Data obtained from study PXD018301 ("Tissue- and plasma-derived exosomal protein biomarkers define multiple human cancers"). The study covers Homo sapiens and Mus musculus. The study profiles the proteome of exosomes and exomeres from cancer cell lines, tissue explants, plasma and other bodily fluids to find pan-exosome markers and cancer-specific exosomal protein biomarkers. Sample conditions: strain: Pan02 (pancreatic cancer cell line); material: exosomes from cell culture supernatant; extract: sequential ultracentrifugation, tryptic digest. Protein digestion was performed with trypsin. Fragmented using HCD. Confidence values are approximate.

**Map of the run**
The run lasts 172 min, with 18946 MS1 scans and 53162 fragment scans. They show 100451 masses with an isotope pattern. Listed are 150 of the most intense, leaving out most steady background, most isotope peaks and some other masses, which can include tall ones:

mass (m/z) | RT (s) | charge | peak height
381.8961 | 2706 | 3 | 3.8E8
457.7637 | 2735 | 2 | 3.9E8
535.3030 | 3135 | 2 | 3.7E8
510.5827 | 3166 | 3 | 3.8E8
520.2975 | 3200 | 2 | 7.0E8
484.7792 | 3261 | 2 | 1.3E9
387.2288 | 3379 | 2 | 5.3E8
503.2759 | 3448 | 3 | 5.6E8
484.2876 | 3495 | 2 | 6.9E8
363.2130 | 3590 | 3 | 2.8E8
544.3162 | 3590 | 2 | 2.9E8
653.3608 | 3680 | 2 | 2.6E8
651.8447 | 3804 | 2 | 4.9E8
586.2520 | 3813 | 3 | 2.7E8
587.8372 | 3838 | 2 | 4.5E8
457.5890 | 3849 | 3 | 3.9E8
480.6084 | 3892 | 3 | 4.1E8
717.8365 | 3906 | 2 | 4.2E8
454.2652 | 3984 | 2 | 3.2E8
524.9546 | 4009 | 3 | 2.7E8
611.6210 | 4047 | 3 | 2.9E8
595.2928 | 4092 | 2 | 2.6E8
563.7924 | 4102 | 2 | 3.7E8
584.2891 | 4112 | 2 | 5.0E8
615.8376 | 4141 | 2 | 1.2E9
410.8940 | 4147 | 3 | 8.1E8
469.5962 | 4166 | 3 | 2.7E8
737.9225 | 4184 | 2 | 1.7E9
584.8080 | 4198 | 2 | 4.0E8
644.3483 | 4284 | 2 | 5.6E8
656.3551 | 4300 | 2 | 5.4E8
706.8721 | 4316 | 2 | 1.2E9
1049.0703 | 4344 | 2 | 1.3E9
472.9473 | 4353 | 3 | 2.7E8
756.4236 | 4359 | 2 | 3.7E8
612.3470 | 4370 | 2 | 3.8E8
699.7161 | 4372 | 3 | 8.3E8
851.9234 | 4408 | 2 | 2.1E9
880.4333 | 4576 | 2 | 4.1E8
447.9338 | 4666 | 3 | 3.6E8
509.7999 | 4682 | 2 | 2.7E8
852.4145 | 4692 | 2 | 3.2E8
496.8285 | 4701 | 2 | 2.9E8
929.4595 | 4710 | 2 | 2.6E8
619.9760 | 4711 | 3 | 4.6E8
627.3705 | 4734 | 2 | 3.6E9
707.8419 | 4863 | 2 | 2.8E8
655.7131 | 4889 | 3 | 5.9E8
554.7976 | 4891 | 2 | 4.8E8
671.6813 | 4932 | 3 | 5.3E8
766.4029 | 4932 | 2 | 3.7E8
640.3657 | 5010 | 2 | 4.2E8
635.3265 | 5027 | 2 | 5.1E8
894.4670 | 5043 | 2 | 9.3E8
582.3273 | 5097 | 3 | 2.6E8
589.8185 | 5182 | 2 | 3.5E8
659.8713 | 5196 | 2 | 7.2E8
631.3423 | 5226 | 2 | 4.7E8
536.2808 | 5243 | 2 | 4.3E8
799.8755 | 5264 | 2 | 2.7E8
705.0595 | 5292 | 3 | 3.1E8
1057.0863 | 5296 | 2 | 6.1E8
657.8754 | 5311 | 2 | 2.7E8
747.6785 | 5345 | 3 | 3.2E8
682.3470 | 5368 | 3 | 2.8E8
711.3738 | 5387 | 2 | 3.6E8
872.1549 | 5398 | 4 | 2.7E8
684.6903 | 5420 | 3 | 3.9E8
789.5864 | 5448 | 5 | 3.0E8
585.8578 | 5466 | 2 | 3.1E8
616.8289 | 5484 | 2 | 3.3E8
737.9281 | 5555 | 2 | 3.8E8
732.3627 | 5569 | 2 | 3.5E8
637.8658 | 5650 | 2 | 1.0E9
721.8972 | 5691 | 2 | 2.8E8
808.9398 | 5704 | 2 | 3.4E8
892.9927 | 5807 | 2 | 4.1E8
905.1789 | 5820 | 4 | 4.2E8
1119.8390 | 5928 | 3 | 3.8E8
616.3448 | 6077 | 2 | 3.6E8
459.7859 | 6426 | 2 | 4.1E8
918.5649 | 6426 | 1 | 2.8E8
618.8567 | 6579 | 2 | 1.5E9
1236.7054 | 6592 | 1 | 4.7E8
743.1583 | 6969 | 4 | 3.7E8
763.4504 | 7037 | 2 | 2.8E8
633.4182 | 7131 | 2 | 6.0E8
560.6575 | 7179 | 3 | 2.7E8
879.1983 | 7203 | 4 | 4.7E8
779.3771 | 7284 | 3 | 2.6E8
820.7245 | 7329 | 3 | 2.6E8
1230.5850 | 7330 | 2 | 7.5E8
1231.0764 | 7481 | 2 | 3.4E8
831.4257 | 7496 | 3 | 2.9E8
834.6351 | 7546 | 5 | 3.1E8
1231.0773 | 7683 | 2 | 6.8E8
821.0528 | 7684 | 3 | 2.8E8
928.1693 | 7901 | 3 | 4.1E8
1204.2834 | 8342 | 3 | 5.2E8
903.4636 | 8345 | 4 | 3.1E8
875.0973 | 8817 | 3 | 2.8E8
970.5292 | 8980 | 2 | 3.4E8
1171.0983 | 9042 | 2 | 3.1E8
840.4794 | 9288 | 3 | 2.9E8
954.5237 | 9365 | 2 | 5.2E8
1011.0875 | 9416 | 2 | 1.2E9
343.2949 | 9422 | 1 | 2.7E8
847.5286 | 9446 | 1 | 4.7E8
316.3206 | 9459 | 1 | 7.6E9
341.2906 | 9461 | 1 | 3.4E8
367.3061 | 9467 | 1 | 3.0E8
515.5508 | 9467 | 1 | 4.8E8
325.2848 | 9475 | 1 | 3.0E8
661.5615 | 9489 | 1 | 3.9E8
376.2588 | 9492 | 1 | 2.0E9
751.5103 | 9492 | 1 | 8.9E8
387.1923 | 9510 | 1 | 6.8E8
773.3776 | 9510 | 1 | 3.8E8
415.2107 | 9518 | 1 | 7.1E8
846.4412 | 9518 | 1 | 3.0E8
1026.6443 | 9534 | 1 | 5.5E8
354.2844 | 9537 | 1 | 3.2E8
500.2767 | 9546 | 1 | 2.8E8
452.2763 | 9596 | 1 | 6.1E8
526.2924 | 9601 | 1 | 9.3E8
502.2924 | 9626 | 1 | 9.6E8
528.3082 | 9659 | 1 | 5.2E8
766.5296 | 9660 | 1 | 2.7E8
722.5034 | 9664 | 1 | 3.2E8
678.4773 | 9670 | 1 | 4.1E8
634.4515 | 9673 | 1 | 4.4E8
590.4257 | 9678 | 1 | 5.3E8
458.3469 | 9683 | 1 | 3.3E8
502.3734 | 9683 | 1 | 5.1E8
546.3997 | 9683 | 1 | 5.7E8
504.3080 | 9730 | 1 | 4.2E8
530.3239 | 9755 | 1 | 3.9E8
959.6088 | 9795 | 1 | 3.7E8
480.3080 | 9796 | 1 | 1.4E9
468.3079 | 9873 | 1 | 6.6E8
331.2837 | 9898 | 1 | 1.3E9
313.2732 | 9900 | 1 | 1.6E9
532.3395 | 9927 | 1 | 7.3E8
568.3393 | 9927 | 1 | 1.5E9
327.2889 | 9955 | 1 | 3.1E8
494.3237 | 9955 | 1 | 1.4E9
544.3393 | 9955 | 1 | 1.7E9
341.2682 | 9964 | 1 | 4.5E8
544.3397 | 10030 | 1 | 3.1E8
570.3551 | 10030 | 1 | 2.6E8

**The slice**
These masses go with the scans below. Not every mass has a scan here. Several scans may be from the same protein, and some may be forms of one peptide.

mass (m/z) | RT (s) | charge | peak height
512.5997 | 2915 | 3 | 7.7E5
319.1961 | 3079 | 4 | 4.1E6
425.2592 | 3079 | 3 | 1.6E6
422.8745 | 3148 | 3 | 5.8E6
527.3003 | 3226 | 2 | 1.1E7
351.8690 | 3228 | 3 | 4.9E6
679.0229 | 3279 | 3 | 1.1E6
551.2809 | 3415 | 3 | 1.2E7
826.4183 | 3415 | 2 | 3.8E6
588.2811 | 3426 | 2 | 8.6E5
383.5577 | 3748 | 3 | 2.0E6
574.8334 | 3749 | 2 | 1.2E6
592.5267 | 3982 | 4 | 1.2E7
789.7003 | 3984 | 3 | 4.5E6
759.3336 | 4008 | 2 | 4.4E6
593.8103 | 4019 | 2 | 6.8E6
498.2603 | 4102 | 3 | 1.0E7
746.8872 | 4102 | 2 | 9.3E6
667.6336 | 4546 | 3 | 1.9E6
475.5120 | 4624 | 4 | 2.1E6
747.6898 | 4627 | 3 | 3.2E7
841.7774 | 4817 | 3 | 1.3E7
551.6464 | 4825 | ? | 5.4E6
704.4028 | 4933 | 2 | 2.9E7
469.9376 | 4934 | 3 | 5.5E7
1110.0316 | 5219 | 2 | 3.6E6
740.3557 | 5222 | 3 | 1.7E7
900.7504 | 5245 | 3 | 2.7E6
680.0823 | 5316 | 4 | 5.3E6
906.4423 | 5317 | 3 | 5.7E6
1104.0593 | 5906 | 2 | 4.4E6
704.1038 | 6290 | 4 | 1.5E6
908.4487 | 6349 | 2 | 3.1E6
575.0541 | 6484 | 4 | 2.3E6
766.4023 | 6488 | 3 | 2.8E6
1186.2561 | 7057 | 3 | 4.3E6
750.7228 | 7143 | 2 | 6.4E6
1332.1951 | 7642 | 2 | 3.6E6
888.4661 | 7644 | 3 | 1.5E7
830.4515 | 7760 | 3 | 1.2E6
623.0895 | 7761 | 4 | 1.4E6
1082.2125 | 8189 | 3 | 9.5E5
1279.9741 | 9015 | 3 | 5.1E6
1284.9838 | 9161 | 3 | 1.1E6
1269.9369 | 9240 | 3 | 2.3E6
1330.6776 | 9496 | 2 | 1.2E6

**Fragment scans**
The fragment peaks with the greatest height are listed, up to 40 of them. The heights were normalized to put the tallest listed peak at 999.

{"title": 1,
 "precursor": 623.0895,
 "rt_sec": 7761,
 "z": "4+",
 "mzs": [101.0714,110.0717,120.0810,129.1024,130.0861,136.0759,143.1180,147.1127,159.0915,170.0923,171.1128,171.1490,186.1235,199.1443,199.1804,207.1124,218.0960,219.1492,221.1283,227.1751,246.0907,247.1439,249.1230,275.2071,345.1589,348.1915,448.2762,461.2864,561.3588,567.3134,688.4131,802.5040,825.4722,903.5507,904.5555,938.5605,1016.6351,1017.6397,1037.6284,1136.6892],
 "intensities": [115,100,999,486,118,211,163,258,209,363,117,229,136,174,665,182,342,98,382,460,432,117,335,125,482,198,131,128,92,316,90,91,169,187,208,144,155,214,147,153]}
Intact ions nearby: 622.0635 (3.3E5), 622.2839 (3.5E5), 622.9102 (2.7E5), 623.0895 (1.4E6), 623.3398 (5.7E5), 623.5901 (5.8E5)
Proposed peptide: NMVVSFGDGVTFVVVLHQVWKK
How sure: fairly confident, 90%
Close rivals: none in contention
Source protein: Inter-alpha-trypsin inhibitor heavy chain H3 (ITIH3, Q06033, Homo sapiens)
Fragment annotation:
147.1127	y1
275.2071	y2
461.2864	y3
688.4131	y5
825.4722	y6
938.5605	y7
1037.6284	y8
1136.6892	y9
246.0907	b2
345.1589	b3
129.1024	y1-H2O
130.0861	y1-NH3
218.0960	a2
171.1490	internal VV-CO
199.1443	internal VV
219.1492	internal FV-CO
221.1283	internal TF-CO
247.1439	internal FV
249.1230	internal TF
348.1915	internal VTF
101.0714	imm. Q
110.0717	imm. H
120.0810	imm. F
159.0915	imm. W

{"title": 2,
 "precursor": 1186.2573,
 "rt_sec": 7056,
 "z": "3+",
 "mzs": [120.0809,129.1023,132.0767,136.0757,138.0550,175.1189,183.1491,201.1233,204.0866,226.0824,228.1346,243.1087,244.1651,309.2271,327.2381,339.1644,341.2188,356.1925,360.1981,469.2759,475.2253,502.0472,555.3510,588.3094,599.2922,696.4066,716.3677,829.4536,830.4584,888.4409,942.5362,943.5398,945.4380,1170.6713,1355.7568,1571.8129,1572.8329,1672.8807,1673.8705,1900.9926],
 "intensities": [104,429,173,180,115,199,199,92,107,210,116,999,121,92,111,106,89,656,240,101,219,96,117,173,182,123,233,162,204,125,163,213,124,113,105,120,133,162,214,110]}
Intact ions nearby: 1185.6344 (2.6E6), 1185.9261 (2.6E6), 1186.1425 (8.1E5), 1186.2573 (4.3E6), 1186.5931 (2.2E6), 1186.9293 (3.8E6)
Proposed peptide: KVVLDGEEVQIDILDTAGQEDYAAIRDNYFR picked at isotope +1
How sure: tentative, 60%
Close rivals: anything else - tentative, 40%
Source protein: Ras-related protein Ral-B (Ralb, Q9JIW9) (or a close relative), if the peptide is right
Fragment annotation:
175.1189	y1
599.2922	y4
945.4380	y16++
327.2381	b3
555.3510	b5
309.2271	b3-H2O
120.0809	imm. F
136.0757	imm. Y

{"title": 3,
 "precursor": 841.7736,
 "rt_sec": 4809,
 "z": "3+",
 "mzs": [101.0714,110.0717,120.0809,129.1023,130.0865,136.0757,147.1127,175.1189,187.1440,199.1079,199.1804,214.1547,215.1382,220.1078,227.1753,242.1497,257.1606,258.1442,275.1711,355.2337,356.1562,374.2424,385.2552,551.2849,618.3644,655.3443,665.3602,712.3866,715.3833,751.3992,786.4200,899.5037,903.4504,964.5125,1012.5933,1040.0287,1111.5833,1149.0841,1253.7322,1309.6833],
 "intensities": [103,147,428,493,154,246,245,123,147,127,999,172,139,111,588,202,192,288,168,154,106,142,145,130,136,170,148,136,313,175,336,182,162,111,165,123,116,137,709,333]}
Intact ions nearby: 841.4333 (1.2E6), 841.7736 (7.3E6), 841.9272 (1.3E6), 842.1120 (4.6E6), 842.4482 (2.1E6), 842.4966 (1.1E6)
Proposed peptide: LIFAGK[+114.0317]QLEDGRTLSDYNIQK
How sure: doubtful, 30%
Close rivals: anything else - leaning, 70%
Source protein: Polyubiquitin-C (Ubc, P0CG50) (or a close relative), if the peptide is right
Fragment annotation:
147.1127	y1
275.1711	y2
665.3602	y5
1040.0287	y17++
1149.0841	y19++
227.1753	b2
374.2424	b3
129.1023	y1-H2O
130.0865	y1-NH3
257.1606	y2-H2O
258.1442	y2-NH3
199.1804	a2
101.0714	imm. Q
120.0809	imm. F
136.0757	imm. Y

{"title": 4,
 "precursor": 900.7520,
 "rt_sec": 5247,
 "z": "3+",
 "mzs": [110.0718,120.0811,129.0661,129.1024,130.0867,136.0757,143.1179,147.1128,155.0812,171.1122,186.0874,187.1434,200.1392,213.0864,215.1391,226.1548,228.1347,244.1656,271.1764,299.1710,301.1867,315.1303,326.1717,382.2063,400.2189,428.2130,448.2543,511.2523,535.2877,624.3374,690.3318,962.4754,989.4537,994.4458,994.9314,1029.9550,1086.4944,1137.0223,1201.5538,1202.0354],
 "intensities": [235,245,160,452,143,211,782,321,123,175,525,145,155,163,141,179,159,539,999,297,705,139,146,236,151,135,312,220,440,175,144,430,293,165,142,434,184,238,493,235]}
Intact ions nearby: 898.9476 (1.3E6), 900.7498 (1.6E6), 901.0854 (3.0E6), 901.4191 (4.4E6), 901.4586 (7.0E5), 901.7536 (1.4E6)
Proposed peptide: AGGIETIANEYSDRC[+57.0215]TPAC[+57.0215]VSFGPK
How sure: confident, 99%
Close rivals: none in contention
Source protein: Heat shock 70 kDa protein 4 (Hspa4, Q61316)
Fragment annotation:
147.1128	y1
244.1656	y2
301.1867	y3
448.2543	y4
535.2877	y5
962.4754	y9
690.3318	y12++
1029.9550	y18++
1086.4944	y19++
1137.0223	y20++
129.0661	b2
186.0874	b3
299.1710	b4
428.2130	b5
129.1024	y1-H2O
130.0867	y1-NH3
226.1548	y2-H2O
511.2523	b6-H2O
624.3374	b7-H2O
271.1764	a4
400.2189	a5
143.1179	internal GI-CO
155.0812	internal GP
171.1122	internal GI
187.1434	internal TI-CO
215.1391	internal TI
228.1347	internal GGI
315.1303	internal ANE
120.0811	imm. F
136.0757	imm. Y

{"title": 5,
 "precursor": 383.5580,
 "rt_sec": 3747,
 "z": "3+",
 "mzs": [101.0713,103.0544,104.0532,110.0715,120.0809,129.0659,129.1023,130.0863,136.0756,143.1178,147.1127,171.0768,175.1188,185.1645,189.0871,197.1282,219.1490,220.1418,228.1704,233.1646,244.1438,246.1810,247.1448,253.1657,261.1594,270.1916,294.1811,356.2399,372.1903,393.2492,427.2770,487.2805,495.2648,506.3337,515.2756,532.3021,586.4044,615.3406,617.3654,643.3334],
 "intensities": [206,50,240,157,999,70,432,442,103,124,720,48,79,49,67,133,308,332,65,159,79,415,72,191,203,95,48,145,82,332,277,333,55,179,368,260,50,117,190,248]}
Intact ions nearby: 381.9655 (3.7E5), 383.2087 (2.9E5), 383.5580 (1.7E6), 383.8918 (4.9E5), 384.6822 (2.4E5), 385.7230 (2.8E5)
Proposed peptide: LRGGMQIFVK
How sure: confident, 99%
Close rivals: none in contention
Source protein: Polyubiquitin-C (Ubc, P0CG50) (or a close relative)
Fragment annotation:
147.1127	y1
246.1810	y2
393.2492	y3
197.1282	y3++
506.3337	y4
270.1916	b2
515.2756	b5
643.3334	b6
129.1023	y1-H2O
130.0863	y1-NH3
228.1704	y2-H2O
617.3654	y5-NH3
253.1657	b2-NH3
487.2805	a5
615.3406	a6
219.1490	internal FV-CO
233.1646	internal IF-CO
247.1448	internal FV
261.1594	internal IF
101.0713	imm. Q
104.0532	imm. M
120.0809	imm. F

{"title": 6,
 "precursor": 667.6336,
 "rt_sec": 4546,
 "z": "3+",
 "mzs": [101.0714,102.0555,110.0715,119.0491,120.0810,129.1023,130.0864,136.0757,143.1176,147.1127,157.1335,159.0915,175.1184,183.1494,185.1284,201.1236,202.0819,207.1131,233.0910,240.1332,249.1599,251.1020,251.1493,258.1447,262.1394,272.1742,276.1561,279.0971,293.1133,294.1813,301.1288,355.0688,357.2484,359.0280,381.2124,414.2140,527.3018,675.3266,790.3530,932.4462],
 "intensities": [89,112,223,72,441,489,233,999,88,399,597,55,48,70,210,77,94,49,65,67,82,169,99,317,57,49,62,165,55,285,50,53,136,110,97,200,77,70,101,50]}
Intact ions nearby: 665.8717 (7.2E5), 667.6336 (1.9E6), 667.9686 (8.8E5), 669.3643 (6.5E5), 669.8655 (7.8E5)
Proposed peptide: ALYDYEGQEH[+57.0215]DELSFK
How sure: doubtful, 20%
Close rivals: ALYDYEGQEHDE[+57.0215]LSFK - doubtful, 10%; ALYDYEGQEHD[+57.0215]ELSFK - doubtful, 10%; anything else - tentative, 60%
The peaks do not settle the modification site.
Source protein: Protein kinase C and casein kinase substrate in neurons protein 2 (Pacsin2, Q9WVE8), if the peptide is right
Fragment annotation, taking the likeliest candidate:
147.1127	y1
294.1813	y2
381.2124	y3
932.4462	y7
185.1284	b2
129.1023	y1-H2O
130.0864	y1-NH3
157.1335	a2
201.1236	internal LS
251.1020	internal YD-CO
279.0971	internal YD
293.1133	internal YE
101.0714	imm. Q
102.0555	imm. E
110.0715	imm. H
120.0810	imm. F
136.0757	imm. Y

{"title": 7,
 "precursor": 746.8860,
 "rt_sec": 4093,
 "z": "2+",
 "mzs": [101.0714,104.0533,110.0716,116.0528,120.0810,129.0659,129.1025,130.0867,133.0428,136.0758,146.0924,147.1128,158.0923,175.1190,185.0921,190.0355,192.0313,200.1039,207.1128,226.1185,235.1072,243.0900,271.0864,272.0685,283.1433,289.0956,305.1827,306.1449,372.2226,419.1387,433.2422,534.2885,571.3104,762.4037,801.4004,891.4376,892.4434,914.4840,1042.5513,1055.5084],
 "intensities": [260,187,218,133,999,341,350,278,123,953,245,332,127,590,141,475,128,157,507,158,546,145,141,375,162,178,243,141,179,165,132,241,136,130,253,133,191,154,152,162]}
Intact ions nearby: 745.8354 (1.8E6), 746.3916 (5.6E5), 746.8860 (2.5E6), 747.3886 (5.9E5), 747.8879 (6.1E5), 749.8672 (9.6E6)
Proposed peptide: AYAQQLTEWARR
How sure: fairly confident, 90%
Close rivals: none in contention
Source protein: Protein kinase C and casein kinase substrate in neurons protein 2 (Pacsin2, Q9WVE8)
Fragment annotation:
175.1190	y1
235.1072	b2
306.1449	b3
158.0923	y1-NH3
571.3104	y4-NH3
801.4004	y6-NH3
914.4840	y7-NH3
1042.5513	y8-NH3
207.1128	a2
101.0714	imm. Q
136.0758	imm. Y

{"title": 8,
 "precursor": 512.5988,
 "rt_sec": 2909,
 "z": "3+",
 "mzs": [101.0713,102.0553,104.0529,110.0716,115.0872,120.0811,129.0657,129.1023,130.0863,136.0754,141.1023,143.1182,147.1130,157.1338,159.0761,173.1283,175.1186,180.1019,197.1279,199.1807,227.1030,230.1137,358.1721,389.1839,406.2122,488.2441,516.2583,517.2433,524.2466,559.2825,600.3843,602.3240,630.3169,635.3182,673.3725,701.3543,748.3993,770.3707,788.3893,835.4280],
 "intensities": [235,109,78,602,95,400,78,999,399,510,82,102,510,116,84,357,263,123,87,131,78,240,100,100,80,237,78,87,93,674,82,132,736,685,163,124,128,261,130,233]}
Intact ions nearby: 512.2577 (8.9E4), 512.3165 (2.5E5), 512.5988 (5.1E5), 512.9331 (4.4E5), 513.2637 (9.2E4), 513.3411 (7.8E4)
Proposed peptide: RTETAAASLTQQMK
How sure: confident, 99%
Close rivals: none in contention
Source protein: Centrosomal protein of 55 kDa (Cep55, Q8BT07)
Fragment annotation:
147.1130	y1
406.2122	y3
635.3182	y5
748.3993	y6
835.4280	y7
488.2441	b4
559.2825	b5
630.3169	b6
701.3543	b7
788.3893	b8
129.1023	y1-H2O
130.0863	y1-NH3
389.1839	y3-NH3
517.2433	y4-NH3
516.2583	y10-NH3++
770.3707	b8-H2O
602.3240	a6
159.0761	internal AS
230.1137	internal TQ
358.1721	internal TQQ
101.0713	imm. Q
102.0553	imm. E
104.0529	imm. M

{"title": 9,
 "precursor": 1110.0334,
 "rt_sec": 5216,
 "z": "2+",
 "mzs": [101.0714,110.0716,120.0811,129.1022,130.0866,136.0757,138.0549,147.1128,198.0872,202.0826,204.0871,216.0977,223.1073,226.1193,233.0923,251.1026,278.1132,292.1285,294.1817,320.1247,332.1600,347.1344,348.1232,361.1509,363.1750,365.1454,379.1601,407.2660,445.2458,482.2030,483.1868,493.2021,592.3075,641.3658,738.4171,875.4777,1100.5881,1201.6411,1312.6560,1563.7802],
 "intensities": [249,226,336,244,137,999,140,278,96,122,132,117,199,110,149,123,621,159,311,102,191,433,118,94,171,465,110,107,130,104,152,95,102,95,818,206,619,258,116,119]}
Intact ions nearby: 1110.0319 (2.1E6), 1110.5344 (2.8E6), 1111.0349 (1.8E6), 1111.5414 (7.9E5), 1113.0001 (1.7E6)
Proposed peptide: YNSYQSFQTPQHPSFLFK
How sure: confident, 99%
Close rivals: none in contention
Source protein: Galectin-3-binding protein (Lgals3bp, Q07797)
Fragment annotation:
147.1128	y1
294.1817	y2
407.2660	y3
641.3658	y5
738.4171	y6
875.4777	y7
1100.5881	y9
1201.6411	y10
278.1132	b2
365.1454	b3
129.1022	y1-H2O
130.0866	y1-NH3
347.1344	b3-H2O
348.1232	b3-NH3
198.0872	internal QS-H2O
202.0826	internal NS
216.0977	internal QS
223.1073	internal SY-CO
226.1193	internal PQ
233.0923	internal SY-H2O
251.1026	internal SY
292.1285	internal YQ
332.1600	internal PSF
361.1509	internal SYQ-H2O
363.1750	internal PQH
379.1601	internal SYQ
445.2458	internal PSFL
493.2021	internal NSYQ
101.0714	imm. Q
110.0716	imm. H
120.0811	imm. F
136.0757	imm. Y

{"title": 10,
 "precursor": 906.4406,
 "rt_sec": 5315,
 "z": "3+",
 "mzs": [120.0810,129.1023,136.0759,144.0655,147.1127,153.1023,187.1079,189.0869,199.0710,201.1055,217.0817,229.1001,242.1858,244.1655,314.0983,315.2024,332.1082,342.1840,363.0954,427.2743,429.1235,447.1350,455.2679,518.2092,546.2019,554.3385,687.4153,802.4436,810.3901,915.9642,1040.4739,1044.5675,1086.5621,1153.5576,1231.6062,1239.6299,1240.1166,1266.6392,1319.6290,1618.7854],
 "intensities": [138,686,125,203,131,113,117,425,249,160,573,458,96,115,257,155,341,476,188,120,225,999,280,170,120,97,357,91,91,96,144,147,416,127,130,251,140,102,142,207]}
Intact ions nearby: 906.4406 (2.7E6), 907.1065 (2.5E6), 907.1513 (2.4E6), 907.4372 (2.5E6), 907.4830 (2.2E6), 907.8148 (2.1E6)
Proposed peptide: DTDDVPMILVGNKC[+57.0215]DLEDERVVGK
How sure: fairly confident, 90%
Close rivals: none in contention
Source protein: Ras-related protein Rap-1b (Rap1b, Q99JI6) (or a close relative)
Fragment annotation:
147.1127	y1
687.4153	y6
802.4436	y7
1044.5675	y9
1319.6290	y11
1618.7854	y14
915.9642	y16++
1086.5621	y19++
217.0817	b2
332.1082	b3
447.1350	b4
546.2019	b5
129.1023	y1-H2O
187.1079	y2-NH3
199.0710	b2-H2O
314.0983	b3-H2O
429.1235	b4-H2O
189.0869	a2
518.2092	a5
201.1055	internal PM-CO
229.1001	internal PM
342.1840	internal PMI
455.2679	internal PMIL
554.3385	internal PMILV

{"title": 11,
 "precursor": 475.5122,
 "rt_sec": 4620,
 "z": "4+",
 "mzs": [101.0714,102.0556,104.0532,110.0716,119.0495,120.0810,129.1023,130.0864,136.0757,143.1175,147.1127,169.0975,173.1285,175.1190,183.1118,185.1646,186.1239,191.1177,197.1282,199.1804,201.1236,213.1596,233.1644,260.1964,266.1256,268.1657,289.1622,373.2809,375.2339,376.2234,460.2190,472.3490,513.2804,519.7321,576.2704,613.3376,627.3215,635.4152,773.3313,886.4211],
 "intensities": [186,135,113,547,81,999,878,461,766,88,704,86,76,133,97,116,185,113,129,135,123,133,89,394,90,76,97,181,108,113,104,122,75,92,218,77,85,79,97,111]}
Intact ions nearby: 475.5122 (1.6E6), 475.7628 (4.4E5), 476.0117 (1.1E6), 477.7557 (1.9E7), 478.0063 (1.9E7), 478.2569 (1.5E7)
Proposed peptide: LDRQNMQHQLYVILK
How sure: confident, 99%
Close rivals: none in contention
Source protein: Centrosomal protein of 55 kDa (Cep55, Q8BT07)
Fragment annotation:
147.1127	y1
260.1964	y2
373.2809	y3
472.3490	y4
635.4152	y5
513.2804	b4
627.3215	b5
886.4211	b7
576.2704	b9++
129.1023	y1-H2O
130.0864	y1-NH3
201.1236	a2
185.1646	internal VI-CO
213.1596	internal VI
266.1256	internal QH
376.2234	internal LYV
101.0714	imm. Q
104.0532	imm. M
110.0716	imm. H
136.0757	imm. Y

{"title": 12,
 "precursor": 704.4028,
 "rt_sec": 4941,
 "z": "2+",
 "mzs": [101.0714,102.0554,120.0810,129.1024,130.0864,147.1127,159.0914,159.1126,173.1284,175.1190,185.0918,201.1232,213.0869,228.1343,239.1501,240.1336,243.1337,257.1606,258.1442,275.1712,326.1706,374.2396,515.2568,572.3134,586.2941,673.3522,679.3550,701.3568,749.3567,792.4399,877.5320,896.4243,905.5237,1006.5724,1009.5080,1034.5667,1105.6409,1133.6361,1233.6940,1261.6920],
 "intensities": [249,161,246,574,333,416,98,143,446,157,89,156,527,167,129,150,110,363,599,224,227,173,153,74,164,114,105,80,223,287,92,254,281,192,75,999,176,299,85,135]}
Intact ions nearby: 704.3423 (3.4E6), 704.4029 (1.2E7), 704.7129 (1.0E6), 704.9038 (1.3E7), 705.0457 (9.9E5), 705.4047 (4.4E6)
Proposed peptide: FFREVLLEVQK
How sure: confident, 99%
Close rivals: none in contention
Source protein: Protein kinase C and casein kinase substrate in neurons protein 2 (Pacsin2, Q9WVE8)
Fragment annotation:
147.1127	y1
275.1712	y2
374.2396	y3
679.3550	b5
792.4399	b6
905.5237	b7
1034.5667	b8
1133.6361	b9
1261.6920	b10
129.1024	y1-H2O
130.0864	y1-NH3
257.1606	y2-H2O
258.1442	y2-NH3
877.5320	a7
1006.5724	a8
1105.6409	a9
1233.6940	a10
228.1343	internal VQ
243.1337	internal LE
101.0714	imm. Q
102.0554	imm. E
120.0810	imm. F

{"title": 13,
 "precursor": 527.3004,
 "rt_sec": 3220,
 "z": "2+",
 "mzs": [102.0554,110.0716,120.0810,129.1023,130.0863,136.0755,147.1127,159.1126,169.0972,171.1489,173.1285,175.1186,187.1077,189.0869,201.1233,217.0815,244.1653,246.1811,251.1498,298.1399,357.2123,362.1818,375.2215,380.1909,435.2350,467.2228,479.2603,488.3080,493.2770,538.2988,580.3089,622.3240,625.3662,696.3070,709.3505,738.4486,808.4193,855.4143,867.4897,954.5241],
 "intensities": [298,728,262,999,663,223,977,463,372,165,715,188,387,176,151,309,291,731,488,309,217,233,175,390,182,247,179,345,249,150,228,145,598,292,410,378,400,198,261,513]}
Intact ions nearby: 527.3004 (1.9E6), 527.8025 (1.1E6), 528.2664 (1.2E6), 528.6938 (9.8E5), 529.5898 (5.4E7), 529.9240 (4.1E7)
Proposed peptide: VSELHLEVK
How sure: confident, 99%
Close rivals: none in contention
Source protein: Protein kinase C and casein kinase substrate in neurons protein 2 (Pacsin2, Q9WVE8)
Fragment annotation:
147.1127	y1
246.1811	y2
375.2215	y3
488.3080	y4
625.3662	y5
738.4486	y6
867.4897	y7
954.5241	y8
187.1077	b2
808.4193	b7
129.1023	y1-H2O
130.0863	y1-NH3
357.2123	y3-H2O
169.0972	b2-H2O
298.1399	b3-H2O
159.1126	a2
189.0869	internal SE-CO
217.0815	internal SE
251.1498	internal LH
362.1818	internal ELH-H2O
380.1909	internal ELH
467.2228	internal SELH
479.2603	internal HLEV
493.2770	internal ELHL
102.0554	imm. E
110.0716	imm. H

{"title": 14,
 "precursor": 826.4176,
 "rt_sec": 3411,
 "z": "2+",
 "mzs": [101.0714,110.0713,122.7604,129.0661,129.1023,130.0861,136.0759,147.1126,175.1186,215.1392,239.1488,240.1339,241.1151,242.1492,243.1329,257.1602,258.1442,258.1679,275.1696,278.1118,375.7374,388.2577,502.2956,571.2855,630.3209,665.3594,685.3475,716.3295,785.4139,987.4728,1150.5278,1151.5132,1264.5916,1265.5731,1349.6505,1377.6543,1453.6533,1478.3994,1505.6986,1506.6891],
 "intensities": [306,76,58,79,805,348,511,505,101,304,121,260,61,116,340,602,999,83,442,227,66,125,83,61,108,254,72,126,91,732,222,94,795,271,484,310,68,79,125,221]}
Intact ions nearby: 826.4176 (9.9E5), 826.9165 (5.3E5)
Proposed peptide: LEDGRTLSDYNIQK
How sure: confident, 99%
Close rivals: none in contention
Source protein: Polyubiquitin-C (Ubc, P0CG50) (or a close relative)
Fragment annotation:
147.1126	y1
275.1696	y2
388.2577	y3
502.2956	y4
665.3594	y5
243.1329	b2
571.2855	b5
785.4139	b7
987.4728	b9
1150.5278	b10
1264.5916	b11
1377.6543	b12
1505.6986	b13
129.1023	y1-H2O
130.0861	y1-NH3
257.1602	y2-H2O
258.1442	y2-NH3
215.1392	a2
242.1492	internal IQ
278.1118	internal YN
101.0714	imm. Q
136.0759	imm. Y
1506.6891	b13 isotope

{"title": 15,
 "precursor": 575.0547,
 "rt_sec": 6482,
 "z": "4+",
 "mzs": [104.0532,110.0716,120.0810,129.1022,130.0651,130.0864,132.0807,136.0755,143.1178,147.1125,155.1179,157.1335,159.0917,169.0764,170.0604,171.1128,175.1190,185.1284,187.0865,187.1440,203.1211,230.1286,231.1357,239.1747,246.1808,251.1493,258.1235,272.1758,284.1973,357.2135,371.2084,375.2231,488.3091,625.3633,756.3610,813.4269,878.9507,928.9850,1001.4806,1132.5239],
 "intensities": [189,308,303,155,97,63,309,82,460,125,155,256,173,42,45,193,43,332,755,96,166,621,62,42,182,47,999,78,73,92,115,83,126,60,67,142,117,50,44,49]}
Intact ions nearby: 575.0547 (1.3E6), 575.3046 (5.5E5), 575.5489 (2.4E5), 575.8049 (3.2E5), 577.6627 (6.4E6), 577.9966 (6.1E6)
Against scan 13, this peptide measures about 1243.60 Da heavier. Recurring here: that scan's y1, y2, y3, y4 and y5.
Proposed peptide: AWIAVMSEAERVSELHLEVK
How sure: fairly confident, 90%
Close rivals: none in contention
Source protein: Protein kinase C and casein kinase substrate in neurons protein 2 (Pacsin2, Q9WVE8)
Fragment annotation:
147.1125	y1
246.1808	y2
375.2231	y3
488.3091	y4
625.3633	y5
813.4269	y14++
878.9507	y15++
258.1235	b2
371.2084	b3
129.1022	y1-H2O
130.0864	y1-NH3
357.2135	y3-H2O
230.1286	a2
143.1178	internal AV-CO
157.1335	internal IA-CO
171.1128	internal AV
185.1284	internal IA
251.1493	internal LH
284.1973	internal IAV
104.0532	imm. M
110.0716	imm. H
159.0917	imm. W

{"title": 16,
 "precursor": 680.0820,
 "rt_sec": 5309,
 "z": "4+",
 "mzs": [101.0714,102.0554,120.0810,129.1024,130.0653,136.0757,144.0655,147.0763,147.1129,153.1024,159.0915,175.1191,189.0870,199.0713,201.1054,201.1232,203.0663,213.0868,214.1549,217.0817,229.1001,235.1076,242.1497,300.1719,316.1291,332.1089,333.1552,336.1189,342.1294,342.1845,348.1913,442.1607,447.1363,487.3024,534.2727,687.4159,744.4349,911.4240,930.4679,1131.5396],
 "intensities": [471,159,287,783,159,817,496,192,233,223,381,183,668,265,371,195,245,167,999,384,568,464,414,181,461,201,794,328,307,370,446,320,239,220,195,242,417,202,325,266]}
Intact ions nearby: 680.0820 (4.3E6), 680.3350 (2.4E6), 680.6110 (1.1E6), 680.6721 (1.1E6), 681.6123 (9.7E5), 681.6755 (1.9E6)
Same neutral mass as scan 10, in a different charge state and at about the same time. The peaks in common include that scan's b2, b3, b4, y1 and y6.
Proposed peptide: DTDDVPMILVGNKC[+57.0215]DLEDERVVGK
How sure: tentative, 60%
Close rivals: anything else - tentative, 40%
Source protein: Ras-related protein Rap-1b (Rap1b, Q99JI6) (or a close relative), if the peptide is right
Fragment annotation:
147.1129	y1
687.4159	y6
217.0817	b2
332.1089	b3
447.1363	b4
129.1024	y1-H2O
199.0713	b2-H2O
189.0870	a2
102.0554	imm. E

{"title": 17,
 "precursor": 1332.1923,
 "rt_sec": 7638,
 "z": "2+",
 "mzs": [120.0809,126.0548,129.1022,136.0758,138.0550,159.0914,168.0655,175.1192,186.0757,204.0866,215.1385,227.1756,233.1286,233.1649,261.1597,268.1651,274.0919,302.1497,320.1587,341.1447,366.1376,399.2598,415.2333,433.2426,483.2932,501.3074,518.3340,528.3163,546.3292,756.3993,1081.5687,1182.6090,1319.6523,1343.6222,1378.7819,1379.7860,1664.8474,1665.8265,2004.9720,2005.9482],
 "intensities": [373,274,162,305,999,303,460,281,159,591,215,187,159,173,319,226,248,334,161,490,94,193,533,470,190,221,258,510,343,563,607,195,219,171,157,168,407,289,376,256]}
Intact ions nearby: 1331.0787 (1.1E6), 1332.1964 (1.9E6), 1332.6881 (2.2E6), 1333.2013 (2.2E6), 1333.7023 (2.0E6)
Proposed peptide: LFATLLPQDPTFHTPLDLYAYAR
How sure: fairly confident, 90%
Close rivals: none in contention
Source protein: Galectin-3-binding protein (Lgals3bp, Q07797)
Fragment annotation:
175.1192	y1
756.3993	y6
1081.5687	y9
1182.6090	y10
1319.6523	y11
1664.8474	y14
2004.9720	y17
261.1597	b2
433.2426	b4
546.3292	b5
415.2333	b4-H2O
528.3163	b5-H2O
233.1649	a2
518.3340	a5
215.1385	internal TL
227.1756	internal LL
302.1497	internal FAT-H2O
320.1587	internal FAT
341.1447	internal PQD
399.2598	internal ATLL
120.0809	imm. F
136.0758	imm. Y

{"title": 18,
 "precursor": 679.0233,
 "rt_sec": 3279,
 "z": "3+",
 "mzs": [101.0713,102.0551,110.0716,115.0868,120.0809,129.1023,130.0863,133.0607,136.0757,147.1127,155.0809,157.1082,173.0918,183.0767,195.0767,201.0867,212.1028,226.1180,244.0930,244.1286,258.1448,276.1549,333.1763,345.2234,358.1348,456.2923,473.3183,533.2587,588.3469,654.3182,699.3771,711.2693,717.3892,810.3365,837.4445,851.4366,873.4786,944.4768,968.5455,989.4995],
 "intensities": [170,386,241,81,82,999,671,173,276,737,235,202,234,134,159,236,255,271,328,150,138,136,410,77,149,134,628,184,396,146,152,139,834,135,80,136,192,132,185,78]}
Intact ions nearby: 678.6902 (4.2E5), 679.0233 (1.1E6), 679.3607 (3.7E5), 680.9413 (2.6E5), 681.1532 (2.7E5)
Proposed peptide: RPAEAEAHRIQQIAEGEK picked at isotope +2
How sure: leaning, 80%
Close rivals: anything else - doubtful, 20%
Source protein: Flotillin-2 (Flot2, Q60634), if the peptide is right
Fragment annotation:
147.1127	y1
276.1549	y2
333.1763	y3
533.2587	y5
654.3182	b6
129.1023	y1-H2O
130.0863	y1-NH3
258.1448	y2-H2O
101.0713	imm. Q
102.0551	imm. E
110.0716	imm. H

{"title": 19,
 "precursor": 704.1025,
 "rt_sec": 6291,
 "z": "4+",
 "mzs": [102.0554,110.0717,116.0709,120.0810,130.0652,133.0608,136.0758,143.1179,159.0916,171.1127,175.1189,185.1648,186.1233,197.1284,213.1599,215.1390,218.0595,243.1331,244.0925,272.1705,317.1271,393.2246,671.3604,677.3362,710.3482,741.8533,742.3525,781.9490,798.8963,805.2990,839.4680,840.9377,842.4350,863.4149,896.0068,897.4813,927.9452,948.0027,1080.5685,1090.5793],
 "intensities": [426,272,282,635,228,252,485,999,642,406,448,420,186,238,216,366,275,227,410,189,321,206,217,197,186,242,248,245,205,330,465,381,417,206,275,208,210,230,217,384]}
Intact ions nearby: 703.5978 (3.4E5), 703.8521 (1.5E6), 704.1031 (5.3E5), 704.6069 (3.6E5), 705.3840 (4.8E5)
Proposed peptide: AVDQWSTETIASHEDIERLVEQVR picked at isotope +2
How sure: tentative, 60%
Close rivals: anything else - tentative, 40%
Source protein: Galectin-3-binding protein (Lgals3bp, Q07797), if the peptide is right
Fragment annotation:
175.1189	y1
840.9377	y14++
897.4813	y15++
948.0027	y16++
171.1127	b2
143.1179	a2
102.0554	imm. E
110.0717	imm. H
159.0916	imm. W

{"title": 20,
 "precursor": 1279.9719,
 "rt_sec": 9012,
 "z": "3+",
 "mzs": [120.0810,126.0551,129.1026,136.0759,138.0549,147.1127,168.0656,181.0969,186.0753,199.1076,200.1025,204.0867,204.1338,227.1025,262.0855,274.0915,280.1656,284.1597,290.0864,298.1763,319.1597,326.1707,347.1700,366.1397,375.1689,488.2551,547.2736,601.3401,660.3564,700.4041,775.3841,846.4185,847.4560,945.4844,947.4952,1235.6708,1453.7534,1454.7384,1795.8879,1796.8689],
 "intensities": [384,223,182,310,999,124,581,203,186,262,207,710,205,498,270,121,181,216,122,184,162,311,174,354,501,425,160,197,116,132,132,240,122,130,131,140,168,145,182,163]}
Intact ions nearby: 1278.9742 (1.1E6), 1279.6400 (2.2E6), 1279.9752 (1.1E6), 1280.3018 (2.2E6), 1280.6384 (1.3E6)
Proposed peptide: TC[+57.0215]LLIVFSKDEFPEVYVPTVFENYVADIEVDGK picked at isotope +2
How sure: leaning, 80%
Close rivals: TC[+57.0215]LLIVFSKDEFPEVYVPTVFEN[+0.9840]YVADIEVDGK picked at isotope +1 - doubtful, 10%
The 1 Da shift has two readings: isotope or deamidation.
Source protein: Rho-related GTP-binding protein RhoB (Rhob, P62746)
Fragment annotation, taking the likeliest candidate:
147.1127	y1
204.1338	y2
319.1597	y3
547.2736	y5
660.3564	y6
775.3841	y7
846.4185	y8
945.4844	y9
1795.8879	y16
262.0855	b2
375.1689	b3
488.2551	b4
601.3401	b5
700.4041	b6
1453.7534	b12
129.1026	y1-H2O
347.1700	a3
280.1656	internal VPT-H2O
298.1763	internal VPT
326.1707	internal PEV
120.0810	imm. F
136.0759	imm. Y

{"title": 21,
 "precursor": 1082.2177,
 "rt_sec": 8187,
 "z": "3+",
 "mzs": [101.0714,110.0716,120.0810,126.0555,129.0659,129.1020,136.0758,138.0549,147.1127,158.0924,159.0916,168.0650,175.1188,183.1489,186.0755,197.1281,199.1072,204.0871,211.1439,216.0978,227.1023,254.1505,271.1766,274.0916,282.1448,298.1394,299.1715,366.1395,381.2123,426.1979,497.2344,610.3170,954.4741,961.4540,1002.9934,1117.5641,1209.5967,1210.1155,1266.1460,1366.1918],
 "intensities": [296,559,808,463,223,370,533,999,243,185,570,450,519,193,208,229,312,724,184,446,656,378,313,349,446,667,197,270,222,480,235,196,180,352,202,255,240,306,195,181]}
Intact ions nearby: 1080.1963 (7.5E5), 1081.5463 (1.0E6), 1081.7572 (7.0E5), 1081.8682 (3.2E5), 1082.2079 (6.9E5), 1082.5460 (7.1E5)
Proposed peptide: TNPEAQALWQVVGSSVIMRVDAEC[+57.0215]MPVVR picked at isotope +2
How sure: tentative, 55%
Close rivals: TNPEAQ[+0.9840]ALWQVVGSSVIMRVDAEC[+57.0215]MPVVR picked at isotope +1 - doubtful, 5%; anything else - tentative, 40%
The 1 Da shift has two readings: isotope or deamidation.
Source protein: Galectin-3-binding protein (Lgals3bp, Q07797), if the peptide is right
Fragment annotation, taking the likeliest candidate:
175.1188	y1
961.4540	y8
1002.9934	y18++
1209.5967	y21++
1266.1460	y22++
216.0978	b2
158.0924	y1-NH3
101.0714	imm. Q
159.0916	imm. W

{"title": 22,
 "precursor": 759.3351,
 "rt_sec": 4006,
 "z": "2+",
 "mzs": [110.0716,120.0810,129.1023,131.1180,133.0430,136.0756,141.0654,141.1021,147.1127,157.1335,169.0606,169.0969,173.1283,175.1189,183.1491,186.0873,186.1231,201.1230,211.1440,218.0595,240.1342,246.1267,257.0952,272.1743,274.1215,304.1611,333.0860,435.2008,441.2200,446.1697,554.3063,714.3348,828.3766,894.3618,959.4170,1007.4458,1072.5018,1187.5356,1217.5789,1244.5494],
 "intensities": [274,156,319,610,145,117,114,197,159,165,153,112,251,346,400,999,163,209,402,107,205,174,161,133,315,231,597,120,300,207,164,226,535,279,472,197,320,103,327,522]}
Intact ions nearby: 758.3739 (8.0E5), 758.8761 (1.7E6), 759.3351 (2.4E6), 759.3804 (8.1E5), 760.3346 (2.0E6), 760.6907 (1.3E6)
Proposed peptide: LC[+57.0215]GDLMNC[+57.0215]LHER
How sure: confident, 99%
Close rivals: none in contention
Source protein: Protein kinase C and casein kinase substrate in neurons protein 2 (Pacsin2, Q9WVE8)
Fragment annotation:
175.1189	y1
304.1611	y2
441.2200	y3
554.3063	y4
714.3348	y5
828.3766	y6
959.4170	y7
1072.5018	y8
1187.5356	y9
1244.5494	y10
274.1215	b2
446.1697	b4
246.1267	a2
333.0860	internal C[+57.0215]GD
110.0716	imm. H
133.0430	imm. C(cam)

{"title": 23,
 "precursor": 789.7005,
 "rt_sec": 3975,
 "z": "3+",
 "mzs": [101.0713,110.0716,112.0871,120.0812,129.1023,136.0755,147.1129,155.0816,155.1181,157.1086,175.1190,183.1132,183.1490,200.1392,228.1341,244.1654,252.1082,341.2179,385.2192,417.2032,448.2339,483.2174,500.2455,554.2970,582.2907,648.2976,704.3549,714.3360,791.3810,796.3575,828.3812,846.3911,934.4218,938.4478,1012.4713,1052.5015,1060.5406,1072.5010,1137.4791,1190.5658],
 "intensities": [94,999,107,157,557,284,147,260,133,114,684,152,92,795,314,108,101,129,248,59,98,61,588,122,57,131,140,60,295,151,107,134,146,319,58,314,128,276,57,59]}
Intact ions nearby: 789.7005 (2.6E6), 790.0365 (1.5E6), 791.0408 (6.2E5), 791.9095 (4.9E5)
Relative to scan 22, the neutral mass is about 849.42 Da heavier. Shared peaks include that scan's y1, y4, y5, y6 and y8.
Proposed peptide: RIDDGHRLC[+57.0215]GDLMNC[+57.0215]LHER
How sure: fairly confident, 90%
Close rivals: none in contention
Source protein: Protein kinase C and casein kinase substrate in neurons protein 2 (Pacsin2, Q9WVE8)
Fragment annotation:
175.1190	y1
554.2970	y4
714.3360	y5
828.3812	y6
1072.5010	y8
934.4218	y15++
385.2192	b3
500.2455	b4
648.2976	b11++
157.1086	y1-H2O
483.2174	b4-NH3
417.2032	b7-NH3++
110.0716	imm. H
112.0871	imm. R-NH3

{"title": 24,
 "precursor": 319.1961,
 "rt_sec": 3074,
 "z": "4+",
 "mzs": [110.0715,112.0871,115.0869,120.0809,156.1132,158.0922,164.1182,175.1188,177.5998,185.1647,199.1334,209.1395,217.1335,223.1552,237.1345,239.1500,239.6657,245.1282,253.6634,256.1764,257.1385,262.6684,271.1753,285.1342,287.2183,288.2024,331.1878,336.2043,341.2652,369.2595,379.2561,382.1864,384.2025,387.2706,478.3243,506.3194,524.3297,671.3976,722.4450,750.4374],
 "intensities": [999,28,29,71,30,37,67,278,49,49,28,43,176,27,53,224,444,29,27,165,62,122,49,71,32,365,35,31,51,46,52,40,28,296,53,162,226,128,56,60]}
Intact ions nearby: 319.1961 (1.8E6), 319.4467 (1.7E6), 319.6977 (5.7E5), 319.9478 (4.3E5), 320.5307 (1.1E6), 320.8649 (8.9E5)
Proposed peptide: VRLHPFHVIR
How sure: confident, 99%
Close rivals: none in contention
Source protein: Large ribosomal subunit protein uL16 (Rpl10, Q6ZWV3) (or a close relative)
Fragment annotation:
175.1188	y1
288.2024	y2
387.2706	y3
524.3297	y4
262.6684	y4++
671.3976	y5
336.2043	y5++
256.1764	b2
369.2595	b3
506.3194	b4
253.6634	b4++
750.4374	b6
158.0922	y1-NH3
271.1753	y2-NH3
239.1500	b2-NH3
120.0809	b2-NH3++
341.2652	a3
478.3243	a4
722.4450	a6
209.1395	internal HV-CO
217.1335	internal PF-CO
237.1345	internal HV
245.1282	internal PF
257.1385	internal FH-CO
285.1342	internal FH
382.1864	internal HPF
384.2025	internal FHV
110.0715	imm. H
112.0871	imm. R-NH3

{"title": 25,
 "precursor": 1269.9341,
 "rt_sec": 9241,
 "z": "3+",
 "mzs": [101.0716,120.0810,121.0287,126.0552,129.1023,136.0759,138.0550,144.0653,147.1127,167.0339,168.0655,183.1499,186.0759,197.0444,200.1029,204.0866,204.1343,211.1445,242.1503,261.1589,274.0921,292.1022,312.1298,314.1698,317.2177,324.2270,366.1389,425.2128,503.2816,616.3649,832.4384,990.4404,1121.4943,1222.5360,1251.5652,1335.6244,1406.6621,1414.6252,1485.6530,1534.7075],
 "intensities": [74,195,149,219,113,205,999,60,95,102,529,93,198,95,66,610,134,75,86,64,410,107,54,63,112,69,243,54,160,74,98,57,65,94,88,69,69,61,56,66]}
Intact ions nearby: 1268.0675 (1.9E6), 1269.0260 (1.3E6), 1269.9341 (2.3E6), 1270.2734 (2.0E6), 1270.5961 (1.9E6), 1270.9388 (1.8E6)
Proposed peptide: [+42.0106]-GELFRSEEMTLAQLFLQSEAAYC[+57.0215]C[+57.0215]VSELGELGK
How sure: fairly confident, 90%
Close rivals: none in contention
Source protein: V-type proton ATPase 116 kDa subunit a 1 (Atp6v0a1, Q9Z1G4)
Fragment annotation:
147.1127	y1
204.1343	y2
317.2177	y3
503.2816	y5
616.3649	y6
832.4384	y8
1251.5652	y11
1414.6252	y12
1485.6530	y13
990.4404	b8
1121.4943	b9
1222.5360	b10
1335.6244	b11
1406.6621	b12
1534.7075	b13
129.1023	y1-H2O
314.1698	a3
101.0716	imm. Q
120.0810	imm. F
136.0759	imm. Y

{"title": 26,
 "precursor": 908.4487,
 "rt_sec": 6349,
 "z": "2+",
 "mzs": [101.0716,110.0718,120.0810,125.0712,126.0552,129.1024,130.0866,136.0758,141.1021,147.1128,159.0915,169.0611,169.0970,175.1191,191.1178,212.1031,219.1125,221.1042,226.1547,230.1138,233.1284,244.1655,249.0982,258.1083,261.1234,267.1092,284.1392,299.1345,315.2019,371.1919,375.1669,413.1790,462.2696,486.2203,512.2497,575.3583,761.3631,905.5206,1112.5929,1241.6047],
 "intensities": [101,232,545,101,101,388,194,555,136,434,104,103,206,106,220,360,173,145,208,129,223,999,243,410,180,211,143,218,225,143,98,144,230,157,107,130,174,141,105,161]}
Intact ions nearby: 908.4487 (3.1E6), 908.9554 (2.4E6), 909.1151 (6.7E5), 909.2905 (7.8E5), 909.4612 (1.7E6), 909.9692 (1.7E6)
Proposed peptide: YPNSLEC[+57.0215]TYIIFAPK
How sure: confident, 99%
Close rivals: none in contention
Source protein: Neuropilin-1 (Nrp1, P97333)
Fragment annotation:
147.1128	y1
244.1655	y2
315.2019	y3
462.2696	y4
575.3583	y5
1112.5929	y9
1241.6047	y10
261.1234	b2
375.1669	b3
129.1024	y1-H2O
130.0866	y1-NH3
226.1547	y2-H2O
233.1284	a2
141.1021	internal AP-CO
169.0970	internal AP
191.1178	internal FA-CO
212.1031	internal PN
219.1125	internal FA
299.1345	internal PNS
120.0810	imm. F
136.0758	imm. Y

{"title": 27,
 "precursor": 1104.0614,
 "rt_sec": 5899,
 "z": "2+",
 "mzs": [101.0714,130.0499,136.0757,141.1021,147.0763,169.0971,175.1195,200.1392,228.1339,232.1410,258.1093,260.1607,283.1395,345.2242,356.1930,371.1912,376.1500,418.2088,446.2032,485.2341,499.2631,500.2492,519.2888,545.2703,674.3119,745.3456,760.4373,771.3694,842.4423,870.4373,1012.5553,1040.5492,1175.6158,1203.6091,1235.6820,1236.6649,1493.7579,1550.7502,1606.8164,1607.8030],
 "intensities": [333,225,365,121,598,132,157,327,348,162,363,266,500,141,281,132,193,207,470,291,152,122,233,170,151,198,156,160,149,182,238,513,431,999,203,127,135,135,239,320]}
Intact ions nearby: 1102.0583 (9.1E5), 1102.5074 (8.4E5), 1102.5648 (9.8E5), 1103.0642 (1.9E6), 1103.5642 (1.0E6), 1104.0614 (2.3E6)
Proposed peptide: [+57.0215]-GRLDSGQVGLYPANYVEAIQ
How sure: doubtful, 35%
Close rivals: anything else - leaning, 65%
Source protein: Protein kinase C and casein kinase substrate in neurons protein 2 (Pacsin2, Q9WVE8), if the peptide is right
Fragment annotation:
147.0763	y1
260.1607	y2
499.2631	b4
771.3694	b7
870.4373	b8
1040.5492	b10
1203.6091	b11
130.0499	y1-NH3
842.4423	a8
1012.5553	a10
1175.6158	a11
283.1395	internal PAN
446.2032	internal YPAN
545.2703	internal PANYV
674.3119	internal PANYVE
101.0714	imm. Q
136.0757	imm. Y

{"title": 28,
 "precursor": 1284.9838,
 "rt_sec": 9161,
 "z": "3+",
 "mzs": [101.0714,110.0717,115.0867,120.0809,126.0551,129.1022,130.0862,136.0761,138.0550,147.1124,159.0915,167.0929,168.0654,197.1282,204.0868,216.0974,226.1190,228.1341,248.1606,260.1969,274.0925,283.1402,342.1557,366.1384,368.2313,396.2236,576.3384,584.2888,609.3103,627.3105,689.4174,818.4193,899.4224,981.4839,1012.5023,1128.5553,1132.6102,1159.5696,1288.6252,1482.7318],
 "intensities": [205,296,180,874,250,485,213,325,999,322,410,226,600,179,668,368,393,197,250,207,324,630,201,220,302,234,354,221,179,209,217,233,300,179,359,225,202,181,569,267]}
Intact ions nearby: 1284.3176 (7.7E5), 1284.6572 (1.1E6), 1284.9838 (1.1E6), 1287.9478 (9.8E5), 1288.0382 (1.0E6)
Proposed peptide: HFEIEVDIFEPQGISMLDAEASFITNDLLGSALTK picked at isotope +2
How sure: tentative, 60%
Close rivals: anything else - tentative, 40%
Source protein: Inter-alpha-trypsin inhibitor heavy chain H3 (ITIH3, Q06033, Homo sapiens), if the peptide is right
Fragment annotation:
147.1124	y1
248.1606	y2
576.3384	y6
689.4174	y7
1132.6102	y11
129.1022	y1-H2O
130.0862	y1-NH3
1482.7318	y28-NH3++
216.0974	internal GSA
283.1402	internal PQG
396.2236	internal PQGI
101.0714	imm. Q
110.0717	imm. H
120.0809	imm. F

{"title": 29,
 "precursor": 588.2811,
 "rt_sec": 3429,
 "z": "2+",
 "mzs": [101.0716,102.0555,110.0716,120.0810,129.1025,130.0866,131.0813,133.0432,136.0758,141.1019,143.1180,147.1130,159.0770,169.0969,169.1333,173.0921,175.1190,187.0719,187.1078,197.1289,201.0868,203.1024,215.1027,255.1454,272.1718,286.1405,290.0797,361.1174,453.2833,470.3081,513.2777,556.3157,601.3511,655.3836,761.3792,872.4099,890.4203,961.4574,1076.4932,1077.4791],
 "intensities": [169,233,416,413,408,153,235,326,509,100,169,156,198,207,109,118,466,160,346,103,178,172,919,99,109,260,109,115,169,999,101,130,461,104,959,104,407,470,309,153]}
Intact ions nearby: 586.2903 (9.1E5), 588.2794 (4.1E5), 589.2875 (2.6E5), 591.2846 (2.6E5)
Proposed peptide: VDAEC[+57.0215]MPVVR
How sure: confident, 99%
Close rivals: none in contention
Source protein: Galectin-3-binding protein (Lgals3bp, Q07797)
Fragment annotation:
175.1190	y1
470.3081	y4
601.3511	y5
761.3792	y6
890.4203	y7
961.4574	y8
1076.4932	y9
215.1027	b2
286.1405	b3
453.2833	y4-NH3
872.4099	y7-H2O
187.1078	a2
159.0770	internal DA-CO
169.1333	internal PV-CO
173.0921	internal AE-CO
187.0719	internal DA
197.1289	internal PV
201.0868	internal AE
290.0797	internal EC[+57.0215]
361.1174	internal AEC[+57.0215]
102.0555	imm. E
133.0432	imm. C(cam)

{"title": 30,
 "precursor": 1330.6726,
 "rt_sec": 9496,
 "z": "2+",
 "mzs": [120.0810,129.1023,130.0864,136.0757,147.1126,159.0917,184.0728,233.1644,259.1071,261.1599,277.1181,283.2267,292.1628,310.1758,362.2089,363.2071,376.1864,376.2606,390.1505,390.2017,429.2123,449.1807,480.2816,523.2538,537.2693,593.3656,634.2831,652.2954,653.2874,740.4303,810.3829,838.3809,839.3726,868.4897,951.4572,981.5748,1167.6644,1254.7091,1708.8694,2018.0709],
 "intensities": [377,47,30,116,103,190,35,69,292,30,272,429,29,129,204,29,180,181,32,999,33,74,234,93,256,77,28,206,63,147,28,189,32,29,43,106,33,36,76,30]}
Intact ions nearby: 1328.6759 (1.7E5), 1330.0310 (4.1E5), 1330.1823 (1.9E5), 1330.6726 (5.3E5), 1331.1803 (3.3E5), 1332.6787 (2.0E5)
Proposed peptide: SFIFEWIYN[+0.9840]GFSSVLQFLGLYK picked at isotope +1
How sure: fairly confident, 85%
Close rivals: anything else - doubtful, 15%
Source protein: Small COPII coat GTPase SAR1A (Sar1a, P36536)
Fragment annotation:
147.1126	y1
310.1758	y2
480.2816	y4
593.3656	y5
740.4303	y6
868.4897	y7
981.5748	y8
1254.7091	y11
810.3829	b6
129.1023	y1-H2O
130.0864	y1-NH3
292.1628	y2-H2O
390.2017	internal IFE
429.2123	internal EWI
537.2693	internal FIFE
120.0810	imm. F
136.0757	imm. Y
159.0917	imm. W

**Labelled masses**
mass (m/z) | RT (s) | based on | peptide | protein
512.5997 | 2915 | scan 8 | RTETAAASLTQQMK | Cep55
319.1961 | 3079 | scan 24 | VRLHPFHVIR | Rpl10 (or a close relative)
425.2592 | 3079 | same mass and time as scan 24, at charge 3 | VRLHPFHVIR | Rpl10 (or a close relative)
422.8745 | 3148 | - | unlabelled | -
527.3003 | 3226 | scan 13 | VSELHLEVK | Pacsin2
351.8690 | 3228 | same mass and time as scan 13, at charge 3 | VSELHLEVK | Pacsin2
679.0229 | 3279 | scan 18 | RPAEAEAHRIQQIAEGEK picked at isotope +2 (uncertain) | Flot2, if the peptide is right
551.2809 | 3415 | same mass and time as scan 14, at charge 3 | LEDGRTLSDYNIQK | Ubc (or a close relative)
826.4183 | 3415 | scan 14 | LEDGRTLSDYNIQK | Ubc (or a close relative)
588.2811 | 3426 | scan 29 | VDAEC[+57.0215]MPVVR | Lgals3bp
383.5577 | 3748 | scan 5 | LRGGMQIFVK | Ubc (or a close relative)
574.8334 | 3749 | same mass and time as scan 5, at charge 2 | LRGGMQIFVK | Ubc (or a close relative)
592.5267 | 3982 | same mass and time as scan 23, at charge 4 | RIDDGHRLC[+57.0215]GDLMNC[+57.0215]LHER | Pacsin2
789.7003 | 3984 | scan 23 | RIDDGHRLC[+57.0215]GDLMNC[+57.0215]LHER | Pacsin2
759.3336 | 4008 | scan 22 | LC[+57.0215]GDLMNC[+57.0215]LHER | Pacsin2
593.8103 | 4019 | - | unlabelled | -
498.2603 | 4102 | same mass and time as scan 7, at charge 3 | AYAQQLTEWARR | Pacsin2
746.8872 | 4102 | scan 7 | AYAQQLTEWARR | Pacsin2
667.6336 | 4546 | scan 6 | ALYDYEGQEH[+57.0215]DELSFK (only a guess) | Pacsin2, if the peptide is right
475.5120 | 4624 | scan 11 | LDRQNMQHQLYVILK | Cep55
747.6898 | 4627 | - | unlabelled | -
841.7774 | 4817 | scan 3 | LIFAGK[+114.0317]QLEDGRTLSDYNIQK (only a guess) | Ubc (or a close relative), if the peptide is right
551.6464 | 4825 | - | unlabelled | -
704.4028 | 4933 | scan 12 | FFREVLLEVQK | Pacsin2
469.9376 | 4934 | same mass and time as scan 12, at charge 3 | FFREVLLEVQK | Pacsin2
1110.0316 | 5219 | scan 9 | YNSYQSFQTPQHPSFLFK | Lgals3bp
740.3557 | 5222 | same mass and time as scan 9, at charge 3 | YNSYQSFQTPQHPSFLFK | Lgals3bp
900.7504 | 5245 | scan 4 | AGGIETIANEYSDRC[+57.0215]TPAC[+57.0215]VSFGPK | Hspa4
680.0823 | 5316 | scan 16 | DTDDVPMILVGNKC[+57.0215]DLEDERVVGK (uncertain) | Rap1b (or a close relative), if the peptide is right
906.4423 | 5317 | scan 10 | DTDDVPMILVGNKC[+57.0215]DLEDERVVGK | Rap1b (or a close relative)
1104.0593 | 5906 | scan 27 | [+57.0215]-GRLDSGQVGLYPANYVEAIQ (only a guess) | Pacsin2, if the peptide is right
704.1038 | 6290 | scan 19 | AVDQWSTETIASHEDIERLVEQVR picked at isotope +2 (uncertain) | Lgals3bp, if the peptide is right
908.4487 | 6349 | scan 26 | YPNSLEC[+57.0215]TYIIFAPK | Nrp1
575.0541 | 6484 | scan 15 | AWIAVMSEAERVSELHLEVK | Pacsin2
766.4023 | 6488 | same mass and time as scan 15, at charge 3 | AWIAVMSEAERVSELHLEVK | Pacsin2
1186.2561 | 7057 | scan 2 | KVVLDGEEVQIDILDTAGQEDYAAIRDNYFR picked at isotope +1 (uncertain) | Ralb (or a close relative), if the peptide is right
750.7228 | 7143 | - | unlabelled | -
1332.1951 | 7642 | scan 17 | LFATLLPQDPTFHTPLDLYAYAR | Lgals3bp
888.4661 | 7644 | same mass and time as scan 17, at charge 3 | LFATLLPQDPTFHTPLDLYAYAR | Lgals3bp
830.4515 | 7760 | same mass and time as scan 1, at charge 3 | NMVVSFGDGVTFVVVLHQVWKK | ITIH3
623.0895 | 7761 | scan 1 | NMVVSFGDGVTFVVVLHQVWKK | ITIH3
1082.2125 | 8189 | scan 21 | TNPEAQALWQVVGSSVIMRVDAEC[+57.0215]MPVVR picked at isotope +2 (uncertain) | Lgals3bp, if the peptide is right
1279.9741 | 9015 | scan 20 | TC[+57.0215]LLIVFSKDEFPEVYVPTVFENYVADIEVDGK picked at isotope +2 (uncertain) | Rhob
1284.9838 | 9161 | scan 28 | HFEIEVDIFEPQGISMLDAEASFITNDLLGSALTK picked at isotope +2 (uncertain) | ITIH3, if the peptide is right
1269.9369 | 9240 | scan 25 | [+42.0106]-GELFRSEEMTLAQLFLQSEAAYC[+57.0215]C[+57.0215]VSELGELGK | Atp6v0a1
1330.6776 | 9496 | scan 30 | SFIFEWIYN[+0.9840]GFSSVLQFLGLYK picked at isotope +1 | Sar1a

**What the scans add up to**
- Scans 5 and 14: 2 peptides of Polyubiquitin-C (Ubc, P0CG50). These scans cover residues 50-63 and 73-82 of its 734 residues. Each could also come from a close relative. Scan 3 may belong here too.
- Scans 7, 12, 13, 15, 22 and 23: 6 peptides of Protein kinase C and casein kinase substrate in neurons protein 2 (Pacsin2, Q9WVE8). These scans cover residues 30-48, 54-65, 82-101 and 243-253 of its 486 residues. Scans 6 and 27 may belong here too.
- Scans 8 and 11: 2 peptides of Centrosomal protein of 55 kDa (Cep55, Q8BT07). These scans cover residues 208-221 and 367-381 of its 462 residues.
- Scans 9, 17 and 29: 3 peptides of Galectin-3-binding protein (Lgals3bp, Q07797). These scans cover residues 197-206, 246-268 and 447-464 of its 577 residues. Scans 19 and 21 may belong here too.